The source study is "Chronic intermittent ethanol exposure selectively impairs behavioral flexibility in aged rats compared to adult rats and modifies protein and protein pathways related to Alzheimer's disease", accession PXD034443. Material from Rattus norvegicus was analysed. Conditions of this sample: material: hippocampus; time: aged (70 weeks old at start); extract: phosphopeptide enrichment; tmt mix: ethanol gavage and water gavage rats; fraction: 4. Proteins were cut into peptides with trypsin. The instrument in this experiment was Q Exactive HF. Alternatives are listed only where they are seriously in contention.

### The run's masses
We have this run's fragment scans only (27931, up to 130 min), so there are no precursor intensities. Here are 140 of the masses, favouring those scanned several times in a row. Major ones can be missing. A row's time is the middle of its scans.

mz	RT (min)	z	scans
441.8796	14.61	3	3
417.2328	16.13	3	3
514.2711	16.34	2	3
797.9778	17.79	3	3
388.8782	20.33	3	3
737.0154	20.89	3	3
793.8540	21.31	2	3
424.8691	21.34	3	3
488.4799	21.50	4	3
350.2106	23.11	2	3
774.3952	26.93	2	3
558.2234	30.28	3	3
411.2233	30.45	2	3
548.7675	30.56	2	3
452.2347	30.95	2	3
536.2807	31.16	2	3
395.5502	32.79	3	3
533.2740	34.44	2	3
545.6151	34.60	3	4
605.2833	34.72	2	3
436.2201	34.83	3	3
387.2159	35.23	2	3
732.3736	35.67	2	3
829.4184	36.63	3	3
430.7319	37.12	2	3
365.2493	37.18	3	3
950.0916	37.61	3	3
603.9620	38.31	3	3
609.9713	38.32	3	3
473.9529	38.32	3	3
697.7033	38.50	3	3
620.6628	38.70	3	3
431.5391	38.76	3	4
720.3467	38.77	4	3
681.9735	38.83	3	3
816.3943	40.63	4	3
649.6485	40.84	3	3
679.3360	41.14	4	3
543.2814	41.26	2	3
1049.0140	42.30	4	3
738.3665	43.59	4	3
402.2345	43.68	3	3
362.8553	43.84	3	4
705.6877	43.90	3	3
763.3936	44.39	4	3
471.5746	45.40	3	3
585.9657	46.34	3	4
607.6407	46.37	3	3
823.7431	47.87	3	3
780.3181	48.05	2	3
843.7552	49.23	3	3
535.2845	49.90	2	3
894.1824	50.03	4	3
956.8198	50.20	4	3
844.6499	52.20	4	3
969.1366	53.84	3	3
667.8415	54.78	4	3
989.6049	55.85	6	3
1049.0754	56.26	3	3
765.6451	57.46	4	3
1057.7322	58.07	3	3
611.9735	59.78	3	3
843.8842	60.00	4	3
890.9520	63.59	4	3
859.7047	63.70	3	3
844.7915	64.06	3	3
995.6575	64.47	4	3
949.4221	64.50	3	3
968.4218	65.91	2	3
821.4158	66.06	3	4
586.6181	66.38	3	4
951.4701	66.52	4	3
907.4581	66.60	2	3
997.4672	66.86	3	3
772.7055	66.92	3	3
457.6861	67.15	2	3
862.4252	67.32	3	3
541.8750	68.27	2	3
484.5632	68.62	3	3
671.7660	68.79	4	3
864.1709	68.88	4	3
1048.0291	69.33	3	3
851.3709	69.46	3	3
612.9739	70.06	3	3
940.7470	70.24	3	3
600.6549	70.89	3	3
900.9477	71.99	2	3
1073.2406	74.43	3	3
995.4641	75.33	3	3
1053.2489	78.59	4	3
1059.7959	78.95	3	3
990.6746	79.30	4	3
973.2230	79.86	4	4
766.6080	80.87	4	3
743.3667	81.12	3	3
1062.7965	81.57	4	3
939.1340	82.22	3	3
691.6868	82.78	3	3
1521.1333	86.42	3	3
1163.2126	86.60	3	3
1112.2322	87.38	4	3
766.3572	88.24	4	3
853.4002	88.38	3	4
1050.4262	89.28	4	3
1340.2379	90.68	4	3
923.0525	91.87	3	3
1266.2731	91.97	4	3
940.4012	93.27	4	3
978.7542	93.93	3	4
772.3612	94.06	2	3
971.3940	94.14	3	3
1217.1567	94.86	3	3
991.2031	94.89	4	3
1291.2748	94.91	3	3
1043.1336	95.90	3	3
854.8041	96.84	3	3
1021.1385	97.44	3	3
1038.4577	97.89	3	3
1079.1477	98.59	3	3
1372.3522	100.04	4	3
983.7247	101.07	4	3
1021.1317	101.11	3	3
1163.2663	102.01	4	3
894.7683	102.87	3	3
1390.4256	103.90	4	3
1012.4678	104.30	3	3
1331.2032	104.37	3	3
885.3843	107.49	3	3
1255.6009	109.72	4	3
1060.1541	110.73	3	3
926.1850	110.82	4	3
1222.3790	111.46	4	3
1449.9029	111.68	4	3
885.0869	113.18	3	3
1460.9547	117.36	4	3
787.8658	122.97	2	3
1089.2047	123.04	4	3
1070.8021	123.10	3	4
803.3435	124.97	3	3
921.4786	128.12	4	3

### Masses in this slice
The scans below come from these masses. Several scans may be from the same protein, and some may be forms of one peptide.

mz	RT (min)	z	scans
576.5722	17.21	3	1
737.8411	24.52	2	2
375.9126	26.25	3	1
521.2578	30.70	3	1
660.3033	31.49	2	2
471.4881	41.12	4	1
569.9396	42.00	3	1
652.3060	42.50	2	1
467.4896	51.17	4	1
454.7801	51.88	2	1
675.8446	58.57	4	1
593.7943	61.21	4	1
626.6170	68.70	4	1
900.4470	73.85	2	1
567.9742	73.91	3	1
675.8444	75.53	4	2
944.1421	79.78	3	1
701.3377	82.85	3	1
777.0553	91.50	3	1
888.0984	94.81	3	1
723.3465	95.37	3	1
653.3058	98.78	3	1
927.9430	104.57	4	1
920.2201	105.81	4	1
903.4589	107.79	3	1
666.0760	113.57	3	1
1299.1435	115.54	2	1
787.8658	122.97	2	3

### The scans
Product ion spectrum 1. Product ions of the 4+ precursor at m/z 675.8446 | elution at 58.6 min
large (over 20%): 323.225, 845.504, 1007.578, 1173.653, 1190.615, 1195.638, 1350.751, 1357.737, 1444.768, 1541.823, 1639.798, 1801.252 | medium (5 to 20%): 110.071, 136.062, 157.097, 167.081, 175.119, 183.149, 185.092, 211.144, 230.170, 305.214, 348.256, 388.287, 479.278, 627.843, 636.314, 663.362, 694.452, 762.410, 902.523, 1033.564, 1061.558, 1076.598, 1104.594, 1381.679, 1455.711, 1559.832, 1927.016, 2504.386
Matches: {"[TMTpro]-MGPSSSPIPSPSPS[Phospho]PTDSK[TMTpro]R": "probable"}
From: Protein kinase C gamma type (Prkcg, P63319)
Ions assigned:
- 175.12: y1 +R
- 694.45: y3 +SK[TMTpro]
- 1007.58: y6 +PTD
- 636.31: y8^2 +PS[Phospho]
- 1455.71: y10 +PS
- 1639.80: y12 +PS
- 1061.56: b8
- 1076.60: y7-H3PO4
- 1173.65: y8-H3PO4
- 1357.74: y10-H3PO4
- 1444.77: y11-H3PO4
- 1541.82: y12-H3PO4
- 1033.56: a8
- 157.10: internal PS-CO
- 167.08: internal PS-H2O
- 183.15: internal PI-CO
- 185.09: internal PS
- 211.14: internal PI
- 305.21: intact tag

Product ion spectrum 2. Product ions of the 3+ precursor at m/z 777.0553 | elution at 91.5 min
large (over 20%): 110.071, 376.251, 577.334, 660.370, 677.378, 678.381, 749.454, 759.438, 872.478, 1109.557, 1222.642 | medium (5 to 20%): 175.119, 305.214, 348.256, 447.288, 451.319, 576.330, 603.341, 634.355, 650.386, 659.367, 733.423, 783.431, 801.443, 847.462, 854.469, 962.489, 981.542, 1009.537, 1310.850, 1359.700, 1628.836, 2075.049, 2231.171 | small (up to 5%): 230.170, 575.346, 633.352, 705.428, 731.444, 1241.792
Matches: {"[TMTpro]-S[Phospho]ASAPTAHLFDSSQLVSAR": "uncertain", "[TMTpro]-SAS[Phospho]APTAHLFDSSQLVSAR": "uncertain"}
Too few site-determining ions to place the modification firmly.
From: Junction mediating and regulatory protein, p53 cofactor (Jmy, M0R8J3)
Ions assigned, assuming the first:
- 175.12: y1 +R
- 847.46: y8
- 962.49: y9 +D
- 1109.56: y10 +F
- 1222.64: y11 +L
- 1359.70: y12 +H
- 1628.84: y15 +PTA
- 603.34: b4-H3PO4
- 801.44: b6-H3PO4
- 872.48: b7-H3PO4
- 1009.54: b8-H3PO4
- 110.07: imm. H
- 305.21: intact tag

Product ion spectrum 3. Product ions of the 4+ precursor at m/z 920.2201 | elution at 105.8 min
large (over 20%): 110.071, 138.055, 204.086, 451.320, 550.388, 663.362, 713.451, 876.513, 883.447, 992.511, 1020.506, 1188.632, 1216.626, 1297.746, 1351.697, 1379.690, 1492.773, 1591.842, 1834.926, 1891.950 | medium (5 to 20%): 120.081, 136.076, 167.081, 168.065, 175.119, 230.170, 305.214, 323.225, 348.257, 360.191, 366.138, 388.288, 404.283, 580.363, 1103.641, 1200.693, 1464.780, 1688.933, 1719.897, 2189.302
Matches: {"[TMTpro]-VSGDYGHPVYIVQDGPPQS[Phospho]PPNIYYK[TMTpro]V": "secure"}
From: Ephrin B3 (Efnb3, A0ABK0LLF6)
Ions assigned:
- 550.39: y2 +K[TMTpro]V
- 713.45: y3 +Y
- 876.51: y4 +Y
- 1103.64: y6 +NI
- 1200.69: y7 +P
- 1297.75: y8 +P
- 404.28: b1 +[TMTpro]-V
- 663.36: b4 +SGD
- 883.45: b6 +YG
- 1020.51: b7 +H
- 1216.63: b9 +PV
- 1379.69: b10 +Y
- 1492.77: b11 +I
- 1591.84: b12 +V
- 1719.90: b13 +Q
- 1834.93: b14 +D
- 1891.95: b15 +G
- 1688.93: y12-H3PO4
- 992.51: a7
- 1188.63: a9
- 1351.70: a10
- 1464.78: a11
- 360.19: internal PVY
- 110.07: imm. H
- 136.08: imm. Y
- 305.21: intact tag

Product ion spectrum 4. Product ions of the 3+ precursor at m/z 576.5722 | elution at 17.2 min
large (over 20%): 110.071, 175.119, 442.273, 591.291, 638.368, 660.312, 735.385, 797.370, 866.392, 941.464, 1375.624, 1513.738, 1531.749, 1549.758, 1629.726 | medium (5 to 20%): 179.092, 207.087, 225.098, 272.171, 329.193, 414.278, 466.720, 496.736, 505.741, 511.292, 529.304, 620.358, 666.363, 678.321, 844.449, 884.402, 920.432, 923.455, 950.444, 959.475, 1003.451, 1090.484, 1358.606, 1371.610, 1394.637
Matches: {"[TMTpro]-HSHS[Phospho]HS[Phospho]PMSTR": "probable"}
From: Transformer-2 protein homolog beta (Tra2b, P62997)
Ions assigned:
- 175.12: y1 +R
- 591.29: y5
- 442.27: b1 +[TMTpro]-H
- 529.30: b2 +S
- 666.36: b3 +H
- 660.31: y6-H3PO4
- 797.37: y7-H3PO4
- 511.29: b2-H2O
- 735.39: b4-H3PO4
- 414.28: a1
- 638.37: a3
- 110.07: imm. H

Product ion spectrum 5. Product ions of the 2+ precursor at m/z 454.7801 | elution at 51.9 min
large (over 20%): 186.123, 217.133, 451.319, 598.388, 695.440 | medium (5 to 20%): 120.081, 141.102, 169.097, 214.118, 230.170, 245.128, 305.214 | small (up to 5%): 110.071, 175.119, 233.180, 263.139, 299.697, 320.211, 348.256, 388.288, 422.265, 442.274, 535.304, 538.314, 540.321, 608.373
Matches: unknown

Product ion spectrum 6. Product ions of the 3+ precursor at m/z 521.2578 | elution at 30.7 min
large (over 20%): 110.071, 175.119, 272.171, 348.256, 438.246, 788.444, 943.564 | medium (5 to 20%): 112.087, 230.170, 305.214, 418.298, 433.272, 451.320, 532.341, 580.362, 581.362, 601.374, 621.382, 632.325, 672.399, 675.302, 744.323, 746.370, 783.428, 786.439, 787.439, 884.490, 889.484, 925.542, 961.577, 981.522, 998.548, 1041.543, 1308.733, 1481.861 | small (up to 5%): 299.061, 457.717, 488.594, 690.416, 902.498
Matches: {"[TMTpro]-LYHNGHPS[Phospho]PR": "secure"}
From: Transmembrane protein 240 (Tmem240, D3ZYD8)
Ions assigned:
- 175.12: y1 +R
- 272.17: y2 +P
- 418.30: b1 +[TMTpro]-L
- 581.36: b2 +Y
- 889.48: b5 +HNG
- 438.25: y4-H3PO4
- 632.33: y6-H3PO4
- 746.37: y7-H3PO4
- 488.59: prec-H3PO4^3
- 110.07: imm. H
- 112.09: imm. R-NH3
- 305.21: intact tag

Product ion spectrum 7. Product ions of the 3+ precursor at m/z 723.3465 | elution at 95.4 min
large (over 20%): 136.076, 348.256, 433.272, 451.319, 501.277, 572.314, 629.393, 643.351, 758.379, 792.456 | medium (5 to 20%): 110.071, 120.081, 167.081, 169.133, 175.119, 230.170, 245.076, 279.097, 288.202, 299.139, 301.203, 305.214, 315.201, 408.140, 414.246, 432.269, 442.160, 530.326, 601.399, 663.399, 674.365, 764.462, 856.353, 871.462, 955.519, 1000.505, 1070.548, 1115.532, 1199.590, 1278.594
Matches: {"[TMTpro]-QPVYYDELDAASGS[Phospho]LR": "probable", "[TMTpro]-QPVYYDELDAAS[Phospho]GSLR": "outside chance"}
Too few site-determining ions to place the modification firmly.
From: Pleckstrin homology domain containing A6 (Plekha6, A0A8I6AI30)
Ions assigned, assuming the first:
- 175.12: y1 +R
- 288.20: y2 +L
- 856.35: y8
- 433.27: b1 +[TMTpro]-Q
- 530.33: b2 +P
- 629.39: b3 +V
- 792.46: b4 +Y
- 955.52: b5 +Y
- 1070.55: b6 +D
- 1199.59: b7 +E
- 414.25: y4-H3PO4
- 501.28: y5-H3PO4
- 572.31: y6-H3PO4
- 643.35: y7-H3PO4
- 758.38: y8-H3PO4
- 871.46: y9-H3PO4
- 1000.51: y10-H3PO4
- 1115.53: y11-H3PO4
- 1278.59: y12-H3PO4
- 601.40: a3
- 764.46: a4
- 245.08: internal DE
- 279.10: internal YD
- 408.14: internal YDE
- 442.16: internal YYD
- 136.08: imm. Y
- 305.21: intact tag

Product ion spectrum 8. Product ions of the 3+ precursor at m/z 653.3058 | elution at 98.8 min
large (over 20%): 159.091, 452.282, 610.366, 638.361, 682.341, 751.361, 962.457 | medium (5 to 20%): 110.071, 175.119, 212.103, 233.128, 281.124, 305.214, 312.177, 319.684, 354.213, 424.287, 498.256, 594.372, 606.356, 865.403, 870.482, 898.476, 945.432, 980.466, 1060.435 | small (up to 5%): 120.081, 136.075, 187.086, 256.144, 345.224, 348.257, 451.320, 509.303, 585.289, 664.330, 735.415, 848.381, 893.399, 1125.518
Matches: {"[TMTpro]-FWPYPNS[Phospho]PSWHR": "secure"}
From: Pleckstrin homology domain containing A6 (Plekha6, A0A8I6AI30)
Ions assigned:
- 175.12: y1 +R
- 312.18: y2 +H
- 498.26: y3 +W
- 585.29: y4 +S
- 682.34: y5 +P
- 1060.44: y8 +PNS[Phospho]
- 452.28: b1 +[TMTpro]-F
- 638.36: b2 +W
- 735.42: b3 +P
- 898.48: b4 +Y
- 664.33: y5-H2O
- 751.36: y6-H3PO4
- 865.40: y7-H3PO4
- 962.46: y8-H3PO4
- 1125.52: y9-H3PO4
- 424.29: a1
- 610.37: a2
- 870.48: a4
- 212.10: internal PN
- 110.07: imm. H
- 120.08: imm. F
- 136.08: imm. Y
- 159.09: imm. W
- 305.21: intact tag

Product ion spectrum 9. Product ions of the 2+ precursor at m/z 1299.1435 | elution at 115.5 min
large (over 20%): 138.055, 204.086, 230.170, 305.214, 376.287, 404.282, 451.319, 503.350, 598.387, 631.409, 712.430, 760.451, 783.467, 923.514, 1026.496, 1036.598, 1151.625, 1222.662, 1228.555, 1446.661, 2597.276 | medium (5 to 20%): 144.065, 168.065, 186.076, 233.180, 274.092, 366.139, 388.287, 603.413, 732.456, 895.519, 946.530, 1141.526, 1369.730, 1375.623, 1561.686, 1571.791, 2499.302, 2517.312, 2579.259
Matches: {"[TMTpro]-VVQEYIDAFSDY[Phospho]ANFK[TMTpro]": "secure"}
From: Receptor-type tyrosine-protein phosphatase alpha (Ptpra, Q03348)
Ions assigned:
- 451.32: y1 +K[TMTpro]
- 598.39: y2 +F
- 712.43: y3 +N
- 783.47: y4 +A
- 1026.50: y5 +Y[Phospho]
- 1141.53: y6 +D
- 1228.56: y7 +S
- 1375.62: y8 +F
- 1446.66: y9 +A
- 1561.69: y10 +D
- 404.28: b1 +[TMTpro]-V
- 503.35: b2 +V
- 631.41: b3 +Q
- 760.45: b4 +E
- 923.51: b5 +Y
- 1036.60: b6 +I
- 1151.63: b7 +D
- 1222.66: b8 +A
- 1369.73: b9 +F
- 1571.79: b11 +SD
- 376.29: a1
- 603.41: a3
- 732.46: a4
- 895.52: a5
- 2597.28: prec
- 305.21: intact tag

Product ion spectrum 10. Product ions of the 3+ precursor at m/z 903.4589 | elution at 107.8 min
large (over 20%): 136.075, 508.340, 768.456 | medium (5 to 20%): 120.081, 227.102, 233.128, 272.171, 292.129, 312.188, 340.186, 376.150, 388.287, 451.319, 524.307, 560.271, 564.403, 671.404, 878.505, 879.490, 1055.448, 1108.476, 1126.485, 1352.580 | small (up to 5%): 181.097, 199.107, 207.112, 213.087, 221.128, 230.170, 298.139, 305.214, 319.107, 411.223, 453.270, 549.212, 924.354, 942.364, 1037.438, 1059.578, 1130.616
Matches: {"TFC[Carbamidomethyl]GTPDYIAPEIIAYQPYGK[TMTpro]": "secure"}
From: Protein kinase C gamma type (Prkcg, P63319) (or a close relative)
Ions assigned:
- 451.32: y1 +K[TMTpro]
- 508.34: y2 +G
- 671.40: y3 +Y
- 768.46: y4 +P
- 1059.58: y6 +YQ
- 1130.62: y7 +A
- 942.36: b8
- 1055.45: b9 +I
- 1126.49: b10 +A
- 1352.58: b12 +PE
- 879.49: y5-NH3
- 549.21: b5-H2O
- 924.35: b8-H2O
- 1037.44: b9-H2O
- 1108.48: b10-H2O
- 221.13: a2
- 181.10: internal TP-H2O
- 199.11: internal TP
- 213.09: internal PD
- 227.10: internal PE
- 292.13: internal YQ
- 298.14: internal APE
- 319.11: internal C[Carbamidomethyl]GT
- 340.19: internal PEI
- 376.15: internal PDY
- 411.22: internal IAPE
- 453.27: internal PEII
- 524.31: internal PEIIA
- 560.27: internal PDYIA
- 120.08: imm. F
- 136.08: imm. Y
- 305.21: intact tag

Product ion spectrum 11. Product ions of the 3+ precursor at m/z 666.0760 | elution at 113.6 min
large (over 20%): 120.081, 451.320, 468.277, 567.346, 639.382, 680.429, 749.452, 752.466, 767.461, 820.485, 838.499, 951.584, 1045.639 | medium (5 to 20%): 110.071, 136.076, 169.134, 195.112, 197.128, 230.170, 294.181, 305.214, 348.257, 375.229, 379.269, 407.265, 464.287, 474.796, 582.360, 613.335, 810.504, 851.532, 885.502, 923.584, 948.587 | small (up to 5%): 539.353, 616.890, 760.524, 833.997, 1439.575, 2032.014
Matches: {"[TMTpro]-YVISAIPPVLGMK[TMTpro]": "secure"}
From: Amine oxidase [flavin-containing] B (Maob, P19643)
Ions assigned:
- 451.32: y1 +K[TMTpro]
- 582.36: y2 +M
- 639.38: y3 +G
- 752.47: y4 +L
- 851.53: y5 +V
- 948.59: y6 +P
- 474.80: y6^2
- 1045.64: y7 +P
- 468.28: b1 +[TMTpro]-Y
- 567.35: b2 +V
- 680.43: b3 +I
- 767.46: b4 +S
- 838.50: b5 +A
- 951.58: b6 +I
- 749.45: b4-H2O
- 820.49: b5-H2O
- 539.35: a2
- 810.50: a5
- 923.58: a6
- 169.13: internal PV-CO
- 195.11: internal PP
- 197.13: internal PV
- 294.18: internal PPV
- 407.27: internal IPPV
- 464.29: internal PPVLG
- 136.08: imm. Y
- 305.21: intact tag

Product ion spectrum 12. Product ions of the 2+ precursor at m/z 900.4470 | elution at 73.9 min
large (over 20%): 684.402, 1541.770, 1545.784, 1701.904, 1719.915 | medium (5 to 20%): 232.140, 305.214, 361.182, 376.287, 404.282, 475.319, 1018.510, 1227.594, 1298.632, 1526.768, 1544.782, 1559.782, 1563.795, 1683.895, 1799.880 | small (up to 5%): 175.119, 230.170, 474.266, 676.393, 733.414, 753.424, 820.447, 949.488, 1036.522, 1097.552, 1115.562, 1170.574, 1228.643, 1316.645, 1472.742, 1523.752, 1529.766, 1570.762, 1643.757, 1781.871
Matches: {"[TMTpro]-VAGGSGSES[Phospho]PLLEGR": "secure"}
From: Phosphatidylserine synthase 2 (Ptdss2, B2GV22)
Ions assigned:
- 175.12: y1 +R
- 232.14: y2 +G
- 361.18: y3 +E
- 474.27: y4 +L
- 684.40: y6 +PL
- 404.28: b1 +[TMTpro]-V
- 475.32: b2 +A
- 676.39: b5 +GGS
- 733.41: b6 +G
- 820.45: b7 +S
- 949.49: b8 +E
- 753.42: y7-H3PO4
- 1170.57: y12-H3PO4
- 1227.59: y13-H3PO4
- 1298.63: y14-H3PO4
- 1018.51: b9-H3PO4
- 1115.56: b10-H3PO4
- 1228.64: b11-H3PO4
- 376.29: a1
- 1799.88: prec
- 305.21: intact tag

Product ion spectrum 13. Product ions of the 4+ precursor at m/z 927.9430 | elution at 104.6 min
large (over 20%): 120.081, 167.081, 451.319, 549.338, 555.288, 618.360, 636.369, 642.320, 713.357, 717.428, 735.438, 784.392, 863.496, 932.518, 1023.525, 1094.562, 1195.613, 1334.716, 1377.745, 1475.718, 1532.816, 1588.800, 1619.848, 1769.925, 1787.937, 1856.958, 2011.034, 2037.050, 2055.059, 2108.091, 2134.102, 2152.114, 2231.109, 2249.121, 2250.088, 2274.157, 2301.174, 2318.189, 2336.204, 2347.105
Matches: {"[TMTpro]-MLSVQC[Carbamidomethyl]ATPS[Phospho]PPTS[Phospho]PASPTPPVNPLSSDRPR": "uncertain", "[TMTpro]-MLSVQC[Carbamidomethyl]ATPS[Phospho]PPTSPAS[Phospho]PTPPVNPLSSDRPR": "outside chance"}
Too few site-determining ions to place the modification firmly.
From: Pleckstrin homology domain containing A6 (Plekha6, A0A8I6AI30), if the peptide is right
Ions assigned, assuming the first:
- 1334.72: y12
- 1532.82: y14 +PT
- 1619.85: y15 +S
- 1787.94: y17 +PA
- 2250.09: y21
- 549.34: b2 +[TMTpro]-ML
- 636.37: b3 +S
- 735.44: b4 +V
- 863.50: b5 +Q
- 1023.53: b6 +C[Carbamidomethyl]
- 1094.56: b7 +A
- 1195.61: b8 +T
- 1769.93: y17-H2O
- 1856.96: y18-H3PO4
- 2055.06: y20-H3PO4
- 2152.11: y21-H3PO4
- 618.36: b3-H2O
- 717.43: b4-H2O

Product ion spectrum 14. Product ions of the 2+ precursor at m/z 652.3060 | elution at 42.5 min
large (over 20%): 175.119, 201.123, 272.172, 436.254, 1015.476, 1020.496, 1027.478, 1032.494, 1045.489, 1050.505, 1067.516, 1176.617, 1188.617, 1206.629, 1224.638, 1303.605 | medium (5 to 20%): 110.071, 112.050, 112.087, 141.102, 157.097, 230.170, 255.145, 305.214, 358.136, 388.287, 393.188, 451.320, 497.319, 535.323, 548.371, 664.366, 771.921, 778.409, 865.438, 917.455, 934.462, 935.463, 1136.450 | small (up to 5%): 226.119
Matches: {"[TMTpro]-MVENSS[Phospho]PR": "secure"}
From: Pleckstrin homology domain containing A6 (Plekha6, A0A8I6AI30)
Ions assigned:
- 175.12: y1 +R
- 272.17: y2 +P
- 436.25: b1 +[TMTpro]-M
- 535.32: b2 +V
- 664.37: b3 +E
- 778.41: b4 +N
- 865.44: b5 +S
- 255.15: y2-NH3
- 934.46: b6-H3PO4
- 1303.61: prec
- 112.09: imm. R-NH3
- 305.21: intact tag

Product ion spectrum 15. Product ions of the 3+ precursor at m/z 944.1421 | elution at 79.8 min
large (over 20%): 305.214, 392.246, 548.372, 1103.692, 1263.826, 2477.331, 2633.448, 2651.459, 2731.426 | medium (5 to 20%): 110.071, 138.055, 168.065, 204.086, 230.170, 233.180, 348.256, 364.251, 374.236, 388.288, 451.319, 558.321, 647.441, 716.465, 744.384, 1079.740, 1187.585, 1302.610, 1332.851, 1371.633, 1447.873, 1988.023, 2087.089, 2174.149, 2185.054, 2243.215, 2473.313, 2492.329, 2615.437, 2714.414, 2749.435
Matches: {"[TMTpro]-SPS[Phospho]ADQSLDDS[Phospho]PSK[TMTpro]VPK[TMTpro]": "probable"}
From: Potassium voltage-gated channel subfamily KQT member 2 (Kcnq2, O88943)
Ions assigned:
- 451.32: y1 +K[TMTpro]
- 548.37: y2 +P
- 647.44: y3 +V
- 1079.74: y4 +K[TMTpro]
- 1263.83: y6 +PS
- 392.25: b1 +[TMTpro]-S
- 1332.85: y7-H3PO4
- 1447.87: y8-H3PO4
- 558.32: b3-H3PO4
- 744.38: b5-H3PO4
- 1187.59: b9-H3PO4
- 1302.61: b10-H3PO4
- 2185.05: b15-H3PO4
- 364.25: a1
- 716.47: internal PSK[TMTpro]V
- 305.21: intact tag

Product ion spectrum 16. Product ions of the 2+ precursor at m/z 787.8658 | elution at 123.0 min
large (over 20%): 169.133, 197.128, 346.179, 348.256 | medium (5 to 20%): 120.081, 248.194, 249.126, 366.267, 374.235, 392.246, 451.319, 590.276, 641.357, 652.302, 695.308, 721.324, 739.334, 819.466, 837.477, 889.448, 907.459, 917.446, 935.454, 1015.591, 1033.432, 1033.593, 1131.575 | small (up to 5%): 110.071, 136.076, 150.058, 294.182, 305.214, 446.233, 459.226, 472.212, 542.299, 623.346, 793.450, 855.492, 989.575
Matches: {"[TMTpro]-S[Phospho]PTS[Phospho]PVPVPVM": "uncertain", "[TMTpro]-S[Phospho]PT[Phospho]SPVPVPVM": "outside chance"}
Too few site-determining ions to place the modification firmly.
From: Protein kinase C gamma type (Prkcg, P63319)
Ions assigned, assuming the first:
- 150.06: y1 +M
- 249.13: y2 +V
- 346.18: y3 +P
- 542.30: y5 +PV
- 472.21: b1 +[TMTpro]-S[Phospho]
- 1033.43: b6
- 652.30: b3-H2O
- 739.33: b4-H3PO4
- 935.45: b6-H3PO4
- 1131.58: b8-H3PO4
- 294.18: internal PVP
- 305.21: intact tag

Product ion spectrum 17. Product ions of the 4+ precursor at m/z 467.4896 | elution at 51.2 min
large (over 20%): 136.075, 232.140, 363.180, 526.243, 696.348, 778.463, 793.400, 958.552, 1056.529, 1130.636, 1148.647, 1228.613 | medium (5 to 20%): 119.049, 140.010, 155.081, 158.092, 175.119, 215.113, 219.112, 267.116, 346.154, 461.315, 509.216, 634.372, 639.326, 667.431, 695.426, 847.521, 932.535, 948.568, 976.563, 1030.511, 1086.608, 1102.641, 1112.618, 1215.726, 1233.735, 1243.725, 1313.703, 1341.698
Matches: {"[TMTpro]-RPHT[Phospho]PTPGIYMGR": "probable", "[TMTpro]-RPHTPT[Phospho]PGIYMGR": "outside chance"}
Too few site-determining ions to place the modification firmly.
From: Transformer-2 protein homolog beta (Tra2b, P62997)
Ions assigned, assuming the first:
- 175.12: y1 +R
- 232.14: y2 +G
- 363.18: y3 +M
- 526.24: y4 +Y
- 639.33: y5 +I
- 696.35: y6 +G
- 793.40: y7 +P
- 461.32: b1 +[TMTpro]-R
- 695.43: b3 +PH
- 1228.61: b8
- 1341.70: b9 +I
- 158.09: y1-NH3
- 215.11: y2-NH3
- 346.15: y3-NH3
- 509.22: y4-NH3
- 778.46: b4-H3PO4
- 976.56: b6-H3PO4
- 1056.53: b6-H2O
- 1130.64: b8-H3PO4
- 1243.73: b9-H3PO4
- 667.43: a3
- 1313.70: a9
- 155.08: internal PG
- 136.08: imm. Y

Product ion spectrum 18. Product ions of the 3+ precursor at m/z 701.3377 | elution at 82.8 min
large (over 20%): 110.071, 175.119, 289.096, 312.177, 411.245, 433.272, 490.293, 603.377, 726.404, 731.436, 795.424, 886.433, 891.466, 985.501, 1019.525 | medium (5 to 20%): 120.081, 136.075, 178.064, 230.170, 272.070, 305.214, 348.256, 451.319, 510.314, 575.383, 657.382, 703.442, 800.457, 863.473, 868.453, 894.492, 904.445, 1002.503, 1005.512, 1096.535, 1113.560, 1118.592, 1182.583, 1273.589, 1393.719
Matches: {"[TMTpro]-QGLQC[Carbamidomethyl]QVC[Carbamidomethyl]S[Phospho]FVVHR": "secure"}
From: Protein kinase C gamma type (Prkcg, P63319)
Ions assigned:
- 175.12: y1 +R
- 312.18: y2 +H
- 411.25: y3 +V
- 510.31: y4 +V
- 657.38: y5 +F
- 433.27: b1 +[TMTpro]-Q
- 490.29: b2 +G
- 603.38: b3 +L
- 731.44: b4 +Q
- 891.47: b5 +C[Carbamidomethyl]
- 1019.53: b6 +Q
- 1118.59: b7 +V
- 726.40: y6-H3PO4
- 886.43: y7-H3PO4
- 985.50: y8-H3PO4
- 1113.56: y9-H3PO4
- 1273.59: y10-H3PO4
- 1002.50: b6-NH3
- 575.38: a3
- 703.44: a4
- 863.47: a5
- 289.10: internal QC[Carbamidomethyl]
- 110.07: imm. H
- 120.08: imm. F
- 305.21: intact tag

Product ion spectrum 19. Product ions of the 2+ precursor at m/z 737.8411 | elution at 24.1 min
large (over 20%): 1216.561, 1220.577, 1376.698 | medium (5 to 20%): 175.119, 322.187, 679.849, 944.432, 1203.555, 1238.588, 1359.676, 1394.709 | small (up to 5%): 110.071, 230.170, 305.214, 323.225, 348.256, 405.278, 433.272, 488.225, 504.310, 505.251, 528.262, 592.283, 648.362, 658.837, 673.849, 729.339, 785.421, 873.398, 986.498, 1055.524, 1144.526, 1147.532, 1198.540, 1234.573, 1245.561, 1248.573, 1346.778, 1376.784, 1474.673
Matches: {"[TMTpro]-QAGSHSNS[Phospho]FR": "secure"}
From: Receptor-type tyrosine-protein phosphatase alpha (Ptpra, Q03348)
Ions assigned:
- 175.12: y1 +R
- 322.19: y2 +F
- 433.27: b1 +[TMTpro]-Q
- 504.31: b2 +A
- 648.36: b4 +GS
- 785.42: b5 +H
- 986.50: b7 +SN
- 505.25: y4-H3PO4
- 592.28: y5-H3PO4
- 873.40: y8-H3PO4
- 944.43: y9-H3PO4
- 1055.52: b8-H3PO4
- 528.26: b8-H3PO4^2
- 405.28: a1
- 1474.67: prec
- 110.07: imm. H
- 305.21: intact tag

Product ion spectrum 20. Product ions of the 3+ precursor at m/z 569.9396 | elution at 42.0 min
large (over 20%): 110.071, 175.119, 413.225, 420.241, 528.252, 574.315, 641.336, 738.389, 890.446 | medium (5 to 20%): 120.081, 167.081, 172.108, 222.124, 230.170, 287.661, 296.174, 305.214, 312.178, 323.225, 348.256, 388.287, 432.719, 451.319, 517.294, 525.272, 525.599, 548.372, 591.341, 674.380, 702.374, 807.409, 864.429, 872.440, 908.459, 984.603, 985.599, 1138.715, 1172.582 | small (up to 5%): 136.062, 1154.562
Matches: {"[TMTpro]-DPGQTS[Phospho]PLDTHR": "secure"}
From: Pleckstrin homology domain containing A6 (Plekha6, A0A8I6AI30)
Ions assigned:
- 175.12: y1 +R
- 312.18: y2 +H
- 413.23: y3 +T
- 528.25: y4 +D
- 641.34: y5 +L
- 738.39: y6 +P
- 420.24: b1 +[TMTpro]-D
- 517.29: b2 +P
- 574.32: b3 +G
- 702.37: b4 +Q
- 807.41: y7-H3PO4
- 908.46: y8-H3PO4
- 872.44: b6-H3PO4
- 674.38: a4
- 110.07: imm. H
- 305.21: intact tag

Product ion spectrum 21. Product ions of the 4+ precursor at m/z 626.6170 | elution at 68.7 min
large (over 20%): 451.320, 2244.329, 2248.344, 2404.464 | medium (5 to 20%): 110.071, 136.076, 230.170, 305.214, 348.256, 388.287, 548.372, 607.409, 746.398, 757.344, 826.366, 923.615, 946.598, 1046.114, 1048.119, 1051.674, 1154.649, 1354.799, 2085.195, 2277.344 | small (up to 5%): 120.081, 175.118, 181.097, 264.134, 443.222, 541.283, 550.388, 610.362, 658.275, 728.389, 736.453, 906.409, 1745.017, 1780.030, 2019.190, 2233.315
Matches: {"[TMTpro]-K[TMTpro]SVQPIS[Phospho]EERIPK[TMTpro]": "secure"}
From: Septin-9 (Septin9, Q9QZR6)
Ions assigned:
- 451.32: y1 +K[TMTpro]
- 548.37: y2 +P
- 946.60: y5 +ERI
- 923.62: b3 +[TMTpro]-K[TMTpro]SV
- 1051.67: b4 +Q
- 1354.80: y9-H3PO4
- 1745.02: b10-H3PO4
- 305.21: intact tag

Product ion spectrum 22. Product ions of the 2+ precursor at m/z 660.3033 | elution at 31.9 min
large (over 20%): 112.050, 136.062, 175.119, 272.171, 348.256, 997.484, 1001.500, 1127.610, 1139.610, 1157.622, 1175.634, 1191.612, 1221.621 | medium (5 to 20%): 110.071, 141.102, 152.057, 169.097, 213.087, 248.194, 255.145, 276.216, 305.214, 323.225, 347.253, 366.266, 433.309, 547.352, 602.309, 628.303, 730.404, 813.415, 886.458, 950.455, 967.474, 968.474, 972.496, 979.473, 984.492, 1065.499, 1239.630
Matches: {"[TMTpro]-M[Oxidation]VENSS[Phospho]PR": "favoured", "[TMTpro]-M[Oxidation]VENS[Phospho]SPR": "outside chance"}
Too few site-determining ions to place the modification firmly.
From: Pleckstrin homology domain containing A6 (Plekha6, A0A8I6AI30)
Ions assigned, assuming the first:
- 175.12: y1 +R
- 272.17: y2 +P
- 255.15: y2-NH3
- 730.40: b4-CH4SO
- 950.46: b6-H3PO4
- 628.30: prec-CH4SO^2
- 305.21: intact tag

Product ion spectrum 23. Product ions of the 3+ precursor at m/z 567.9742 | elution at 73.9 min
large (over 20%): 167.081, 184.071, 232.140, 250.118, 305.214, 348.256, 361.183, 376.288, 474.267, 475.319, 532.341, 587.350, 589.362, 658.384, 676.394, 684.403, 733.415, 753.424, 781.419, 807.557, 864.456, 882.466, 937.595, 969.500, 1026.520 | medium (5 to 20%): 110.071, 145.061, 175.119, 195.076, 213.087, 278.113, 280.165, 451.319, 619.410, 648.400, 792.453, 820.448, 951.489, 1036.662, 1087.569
Relative to scan 12, this peptide measures about 97.98 Da lighter. Shared peaks include that scan's b5, b6, b7, y1, y2, y3, y4 and y6.
Matches: {"[TMTpro]-VAGGSGSES[Dehydrated]PLLEGR": "probable"}
From: Phosphatidylserine synthase 2 (Ptdss2, B2GV22)
Ions assigned:
- 175.12: y1 +R
- 232.14: y2 +G
- 361.18: y3 +E
- 474.27: y4 +L
- 587.35: y5 +L
- 684.40: y6 +P
- 753.42: y7 +S[Dehydrated]
- 882.47: y8 +E
- 969.50: y9 +S
- 1026.52: y10 +G
- 475.32: b2 +[TMTpro]-VA
- 532.34: b3 +G
- 589.36: b4 +G
- 676.39: b5 +S
- 733.42: b6 +G
- 820.45: b7 +S
- 864.46: y8-H2O
- 951.49: y9-H2O
- 658.38: b5-H2O
- 376.29: a1
- 648.40: a5
- 792.45: a7
- 145.06: internal GS
- 167.08: internal S[Dehydrated]P
- 280.17: internal S[Dehydrated]PL
- 305.21: intact tag

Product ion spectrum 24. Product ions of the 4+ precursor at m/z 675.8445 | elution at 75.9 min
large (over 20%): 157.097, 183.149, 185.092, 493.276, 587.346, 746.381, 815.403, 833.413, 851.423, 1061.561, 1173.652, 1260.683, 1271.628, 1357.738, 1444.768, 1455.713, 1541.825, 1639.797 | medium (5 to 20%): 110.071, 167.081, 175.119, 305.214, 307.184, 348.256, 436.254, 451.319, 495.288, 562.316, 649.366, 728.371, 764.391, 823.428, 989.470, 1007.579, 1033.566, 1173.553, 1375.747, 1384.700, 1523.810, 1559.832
The same precursor as scan 1, but 17 min later. The peaks in common include scan 1's b8, y1, y6, y10 and y12.
Matches: {"[TMTpro]-MGPSSSPIPSPSPS[Phospho]PTDSK[TMTpro]R": "favoured", "[TMTpro]-MGPSSSPIPSPSPSPTDS[Phospho]K[TMTpro]R": "outside chance", "[TMTpro]-MGPSSSPIPSPSPSPT[Phospho]DSK[TMTpro]R": "outside chance"}
Too few site-determining ions to place the modification firmly.
From: Protein kinase C gamma type (Prkcg, P63319)
Ions assigned, assuming the first:
- 175.12: y1 +R
- 1007.58: y6
- 1271.63: y8 +PS[Phospho]
- 1455.71: y10 +PS
- 1639.80: y12 +PS
- 436.25: b1 +[TMTpro]-M
- 493.28: b2 +G
- 764.39: b5 +PSS
- 851.42: b6 +S
- 1061.56: b8 +PI
- 495.29: y6-H2O^2
- 1173.65: y8-H3PO4
- 1260.68: y9-H3PO4
- 1357.74: y10-H3PO4
- 1444.77: y11-H3PO4
- 1541.83: y12-H3PO4
- 746.38: b5-H2O
- 833.41: b6-H2O
- 823.43: a6
- 1033.57: a8
- 157.10: internal PS-CO
- 167.08: internal PS-H2O
- 185.09: internal PS
- 305.21: intact tag

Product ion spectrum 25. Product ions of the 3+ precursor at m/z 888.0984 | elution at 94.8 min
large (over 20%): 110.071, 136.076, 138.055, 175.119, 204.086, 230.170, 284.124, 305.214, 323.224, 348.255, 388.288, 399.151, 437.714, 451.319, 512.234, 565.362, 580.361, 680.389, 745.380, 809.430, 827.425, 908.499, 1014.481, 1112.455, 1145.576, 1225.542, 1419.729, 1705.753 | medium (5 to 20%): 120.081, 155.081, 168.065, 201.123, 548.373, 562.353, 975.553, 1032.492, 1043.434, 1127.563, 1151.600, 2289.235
Matches: {"[TMTpro]-QNS[Phospho]EEASLPGEDIVEDNK[TMTpro]": "secure"}
From: Potassium voltage-gated channel subfamily KQT member 2 (Kcnq2, O88943)
Ions assigned:
- 451.32: y1 +K[TMTpro]
- 565.36: y2 +N
- 680.39: y3 +D
- 809.43: y4 +E
- 908.50: y5 +V
- 1419.73: y10
- 1043.43: b6
- 745.38: b4-H3PO4
- 1032.49: b7-H3PO4
- 1112.46: b7-H2O
- 1145.58: b8-H3PO4
- 1225.54: b8-H2O
- 155.08: internal PG
- 201.12: internal SL
- 284.12: internal PGE
- 399.15: internal PGED
- 512.23: internal PGEDI
- 305.21: intact tag

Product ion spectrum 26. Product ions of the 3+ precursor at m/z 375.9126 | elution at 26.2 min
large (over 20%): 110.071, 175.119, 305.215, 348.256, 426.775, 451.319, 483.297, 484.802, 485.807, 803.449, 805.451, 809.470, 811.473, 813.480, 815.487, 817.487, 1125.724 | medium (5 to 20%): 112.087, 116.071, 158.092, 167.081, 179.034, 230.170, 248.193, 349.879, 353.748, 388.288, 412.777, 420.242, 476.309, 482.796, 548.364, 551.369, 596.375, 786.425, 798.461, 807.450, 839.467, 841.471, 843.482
Matches: none found

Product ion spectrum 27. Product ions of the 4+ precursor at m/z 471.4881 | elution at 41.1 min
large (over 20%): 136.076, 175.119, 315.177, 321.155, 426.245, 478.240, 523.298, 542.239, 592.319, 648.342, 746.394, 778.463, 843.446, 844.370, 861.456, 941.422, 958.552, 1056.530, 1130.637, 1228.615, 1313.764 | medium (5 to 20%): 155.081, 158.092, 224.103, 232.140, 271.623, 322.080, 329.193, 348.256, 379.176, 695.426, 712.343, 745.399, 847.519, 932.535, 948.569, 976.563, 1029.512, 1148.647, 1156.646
Compared with scan 17, this peptide measures about 15.99 Da heavier. The peaks in common include scan 17's b3, b8, y1 and y2. Shifted by that mass: scan 17's y3 to 379.18, y4 to 542.24, y6 to 712.34.
Matches: {"[TMTpro]-RPHT[Phospho]PTPGIYM[Oxidation]GR": "favoured", "[TMTpro]-RPHTPT[Phospho]PGIYM[Oxidation]GR": "outside chance"}
Too few site-determining ions to place the modification firmly.
From: Transformer-2 protein homolog beta (Tra2b, P62997)
Ions assigned, assuming the first:
- 175.12: y1 +R
- 232.14: y2 +G
- 379.18: y3 +M[Oxidation]
- 542.24: y4 +Y
- 271.62: y4^2
- 712.34: y6 +GI
- 695.43: b3 +[TMTpro]-RPH
- 1228.62: b8
- 158.09: y1-NH3
- 315.18: y3-CH4SO
- 648.34: y6-CH4SO
- 745.40: y7-CH4SO
- 778.46: b4-H3PO4
- 478.24: b5-H2O^2
- 976.56: b6-H3PO4
- 1056.53: b6-H2O
- 1130.64: b8-H3PO4
- 155.08: internal PG
- 136.08: imm. Y

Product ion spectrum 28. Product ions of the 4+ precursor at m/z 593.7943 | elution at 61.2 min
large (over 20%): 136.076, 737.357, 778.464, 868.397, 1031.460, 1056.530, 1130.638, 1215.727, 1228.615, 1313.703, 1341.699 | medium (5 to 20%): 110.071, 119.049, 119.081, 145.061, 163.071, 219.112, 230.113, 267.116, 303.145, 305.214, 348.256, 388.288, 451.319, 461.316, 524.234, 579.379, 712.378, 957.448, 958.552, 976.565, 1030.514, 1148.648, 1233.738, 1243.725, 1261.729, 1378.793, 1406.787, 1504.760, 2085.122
Against scan 17, this peptide measures about 505.22 Da heavier. Recurring here: that scan's b1, b8 and b9. Shifted by that mass: that scan's y2 to 737.36 (y7 here), y3 to 868.40 (y8 here), y4 to 1031.46 (y9 here).
Matches: {"[TMTpro]-RPHT[Phospho]PTPGIYMGRPTYGS": "probable"}
From: Transformer-2 protein homolog beta (Tra2b, P62997)
Ions assigned:
- 163.07: y2 +GS
- 524.23: y5 +PTY
- 737.36: y7 +GR
- 868.40: y8 +M
- 1031.46: y9 +Y
- 461.32: b1 +[TMTpro]-R
- 1228.62: b8
- 1341.70: b9 +I
- 1504.76: b10 +Y
- 145.06: y2-H2O
- 778.46: b4-H3PO4
- 976.57: b6-H3PO4
- 1056.53: b6-H2O
- 1130.64: b8-H3PO4
- 1243.73: b9-H3PO4
- 1406.79: b10-H3PO4
- 1313.70: a9
- 110.07: imm. H
- 136.08: imm. Y
- 305.21: intact tag

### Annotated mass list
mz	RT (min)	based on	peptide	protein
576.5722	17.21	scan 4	[TMTpro]-HSHS[Phospho]HS[Phospho]PMSTR	Tra2b
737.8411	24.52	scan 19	[TMTpro]-QAGSHSNS[Phospho]FR	Ptpra
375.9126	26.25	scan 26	unknown	-
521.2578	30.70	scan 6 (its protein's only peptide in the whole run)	[TMTpro]-LYHNGHPS[Phospho]PR	Tmem240 (rests on one peptide)
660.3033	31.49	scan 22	[TMTpro]-M[Oxidation]VENSS[Phospho]PR (site uncertain)	Plekha6
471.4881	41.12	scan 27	[TMTpro]-RPHT[Phospho]PTPGIYM[Oxidation]GR (site uncertain)	Tra2b
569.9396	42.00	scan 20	[TMTpro]-DPGQTS[Phospho]PLDTHR	Plekha6
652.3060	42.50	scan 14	[TMTpro]-MVENSS[Phospho]PR	Plekha6
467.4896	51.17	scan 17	[TMTpro]-RPHT[Phospho]PTPGIYMGR (site uncertain)	Tra2b
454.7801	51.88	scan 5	unknown	-
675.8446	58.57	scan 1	[TMTpro]-MGPSSSPIPSPSPS[Phospho]PTDSK[TMTpro]R	Prkcg
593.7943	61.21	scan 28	[TMTpro]-RPHT[Phospho]PTPGIYMGRPTYGS	Tra2b
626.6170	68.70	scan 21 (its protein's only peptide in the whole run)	[TMTpro]-K[TMTpro]SVQPIS[Phospho]EERIPK[TMTpro]	Septin9 (rests on one peptide)
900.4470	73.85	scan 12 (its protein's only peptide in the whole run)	[TMTpro]-VAGGSGSES[Phospho]PLLEGR	Ptdss2 (rests on one peptide)
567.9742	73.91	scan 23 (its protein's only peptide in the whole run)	[TMTpro]-VAGGSGSES[Dehydrated]PLLEGR	Ptdss2 (rests on one peptide)
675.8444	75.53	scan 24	[TMTpro]-MGPSSSPIPSPSPS[Phospho]PTDSK[TMTpro]R (site uncertain)	Prkcg
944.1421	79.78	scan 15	[TMTpro]-SPS[Phospho]ADQSLDDS[Phospho]PSK[TMTpro]VPK[TMTpro]	Kcnq2
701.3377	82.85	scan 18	[TMTpro]-QGLQC[Carbamidomethyl]QVC[Carbamidomethyl]S[Phospho]FVVHR	Prkcg
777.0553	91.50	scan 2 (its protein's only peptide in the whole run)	[TMTpro]-S[Phospho]ASAPTAHLFDSSQLVSAR (site uncertain)	Jmy (rests on one peptide)
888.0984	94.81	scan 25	[TMTpro]-QNS[Phospho]EEASLPGEDIVEDNK[TMTpro]	Kcnq2
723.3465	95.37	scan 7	[TMTpro]-QPVYYDELDAASGS[Phospho]LR (site uncertain)	Plekha6
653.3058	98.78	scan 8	[TMTpro]-FWPYPNS[Phospho]PSWHR	Plekha6
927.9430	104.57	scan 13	[TMTpro]-MLSVQC[Carbamidomethyl]ATPS[Phospho]PPTS[Phospho]PASPTPPVNPLSSDRPR (uncertain)	Plekha6, if the peptide is right
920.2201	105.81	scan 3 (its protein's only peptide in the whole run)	[TMTpro]-VSGDYGHPVYIVQDGPPQS[Phospho]PPNIYYK[TMTpro]V	Efnb3 (rests on one peptide)
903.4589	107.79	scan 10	TFC[Carbamidomethyl]GTPDYIAPEIIAYQPYGK[TMTpro]	Prkcg (or a close relative)
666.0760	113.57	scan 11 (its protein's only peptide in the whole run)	[TMTpro]-YVISAIPPVLGMK[TMTpro]	Maob (rests on one peptide)
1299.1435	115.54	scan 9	[TMTpro]-VVQEYIDAFSDY[Phospho]ANFK[TMTpro]	Ptpra
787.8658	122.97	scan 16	[TMTpro]-S[Phospho]PTS[Phospho]PVPVPVM (site uncertain)	Prkcg

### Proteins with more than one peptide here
- Scans 1, 10, 16, 18 and 24: 4 peptides of Protein kinase C gamma type (Prkcg, P63319). These scans cover residues 62-75, 317-336, 514-534 and 687-697 of its 697 residues. 1 of the peptides could also come from a close relative.
- Scans 4, 17, 27 and 28: 3 peptides of Transformer-2 protein homolog beta (Tra2b, P62997). These scans cover residues 94-104 and 198-215 of its 288 residues.
- Scans 7, 8, 14, 20 and 22: 4 peptides of Pleckstrin homology domain containing A6 (Plekha6, A0A8I6AI30). These scans cover residues 428-443, 567-574, 827-838 and 857-868 of its 1171 residues. Scan 13 may belong here too.
- Scans 9 and 19: 2 peptides of Receptor-type tyrosine-protein phosphatase alpha (Ptpra, Q03348). These scans cover residues 176-185 and 781-796 of its 796 residues.
- Scans 15 and 25: 2 peptides of Potassium voltage-gated channel subfamily KQT member 2 (Kcnq2, O88943). These scans cover residues 448-464 and 487-504 of its 852 residues.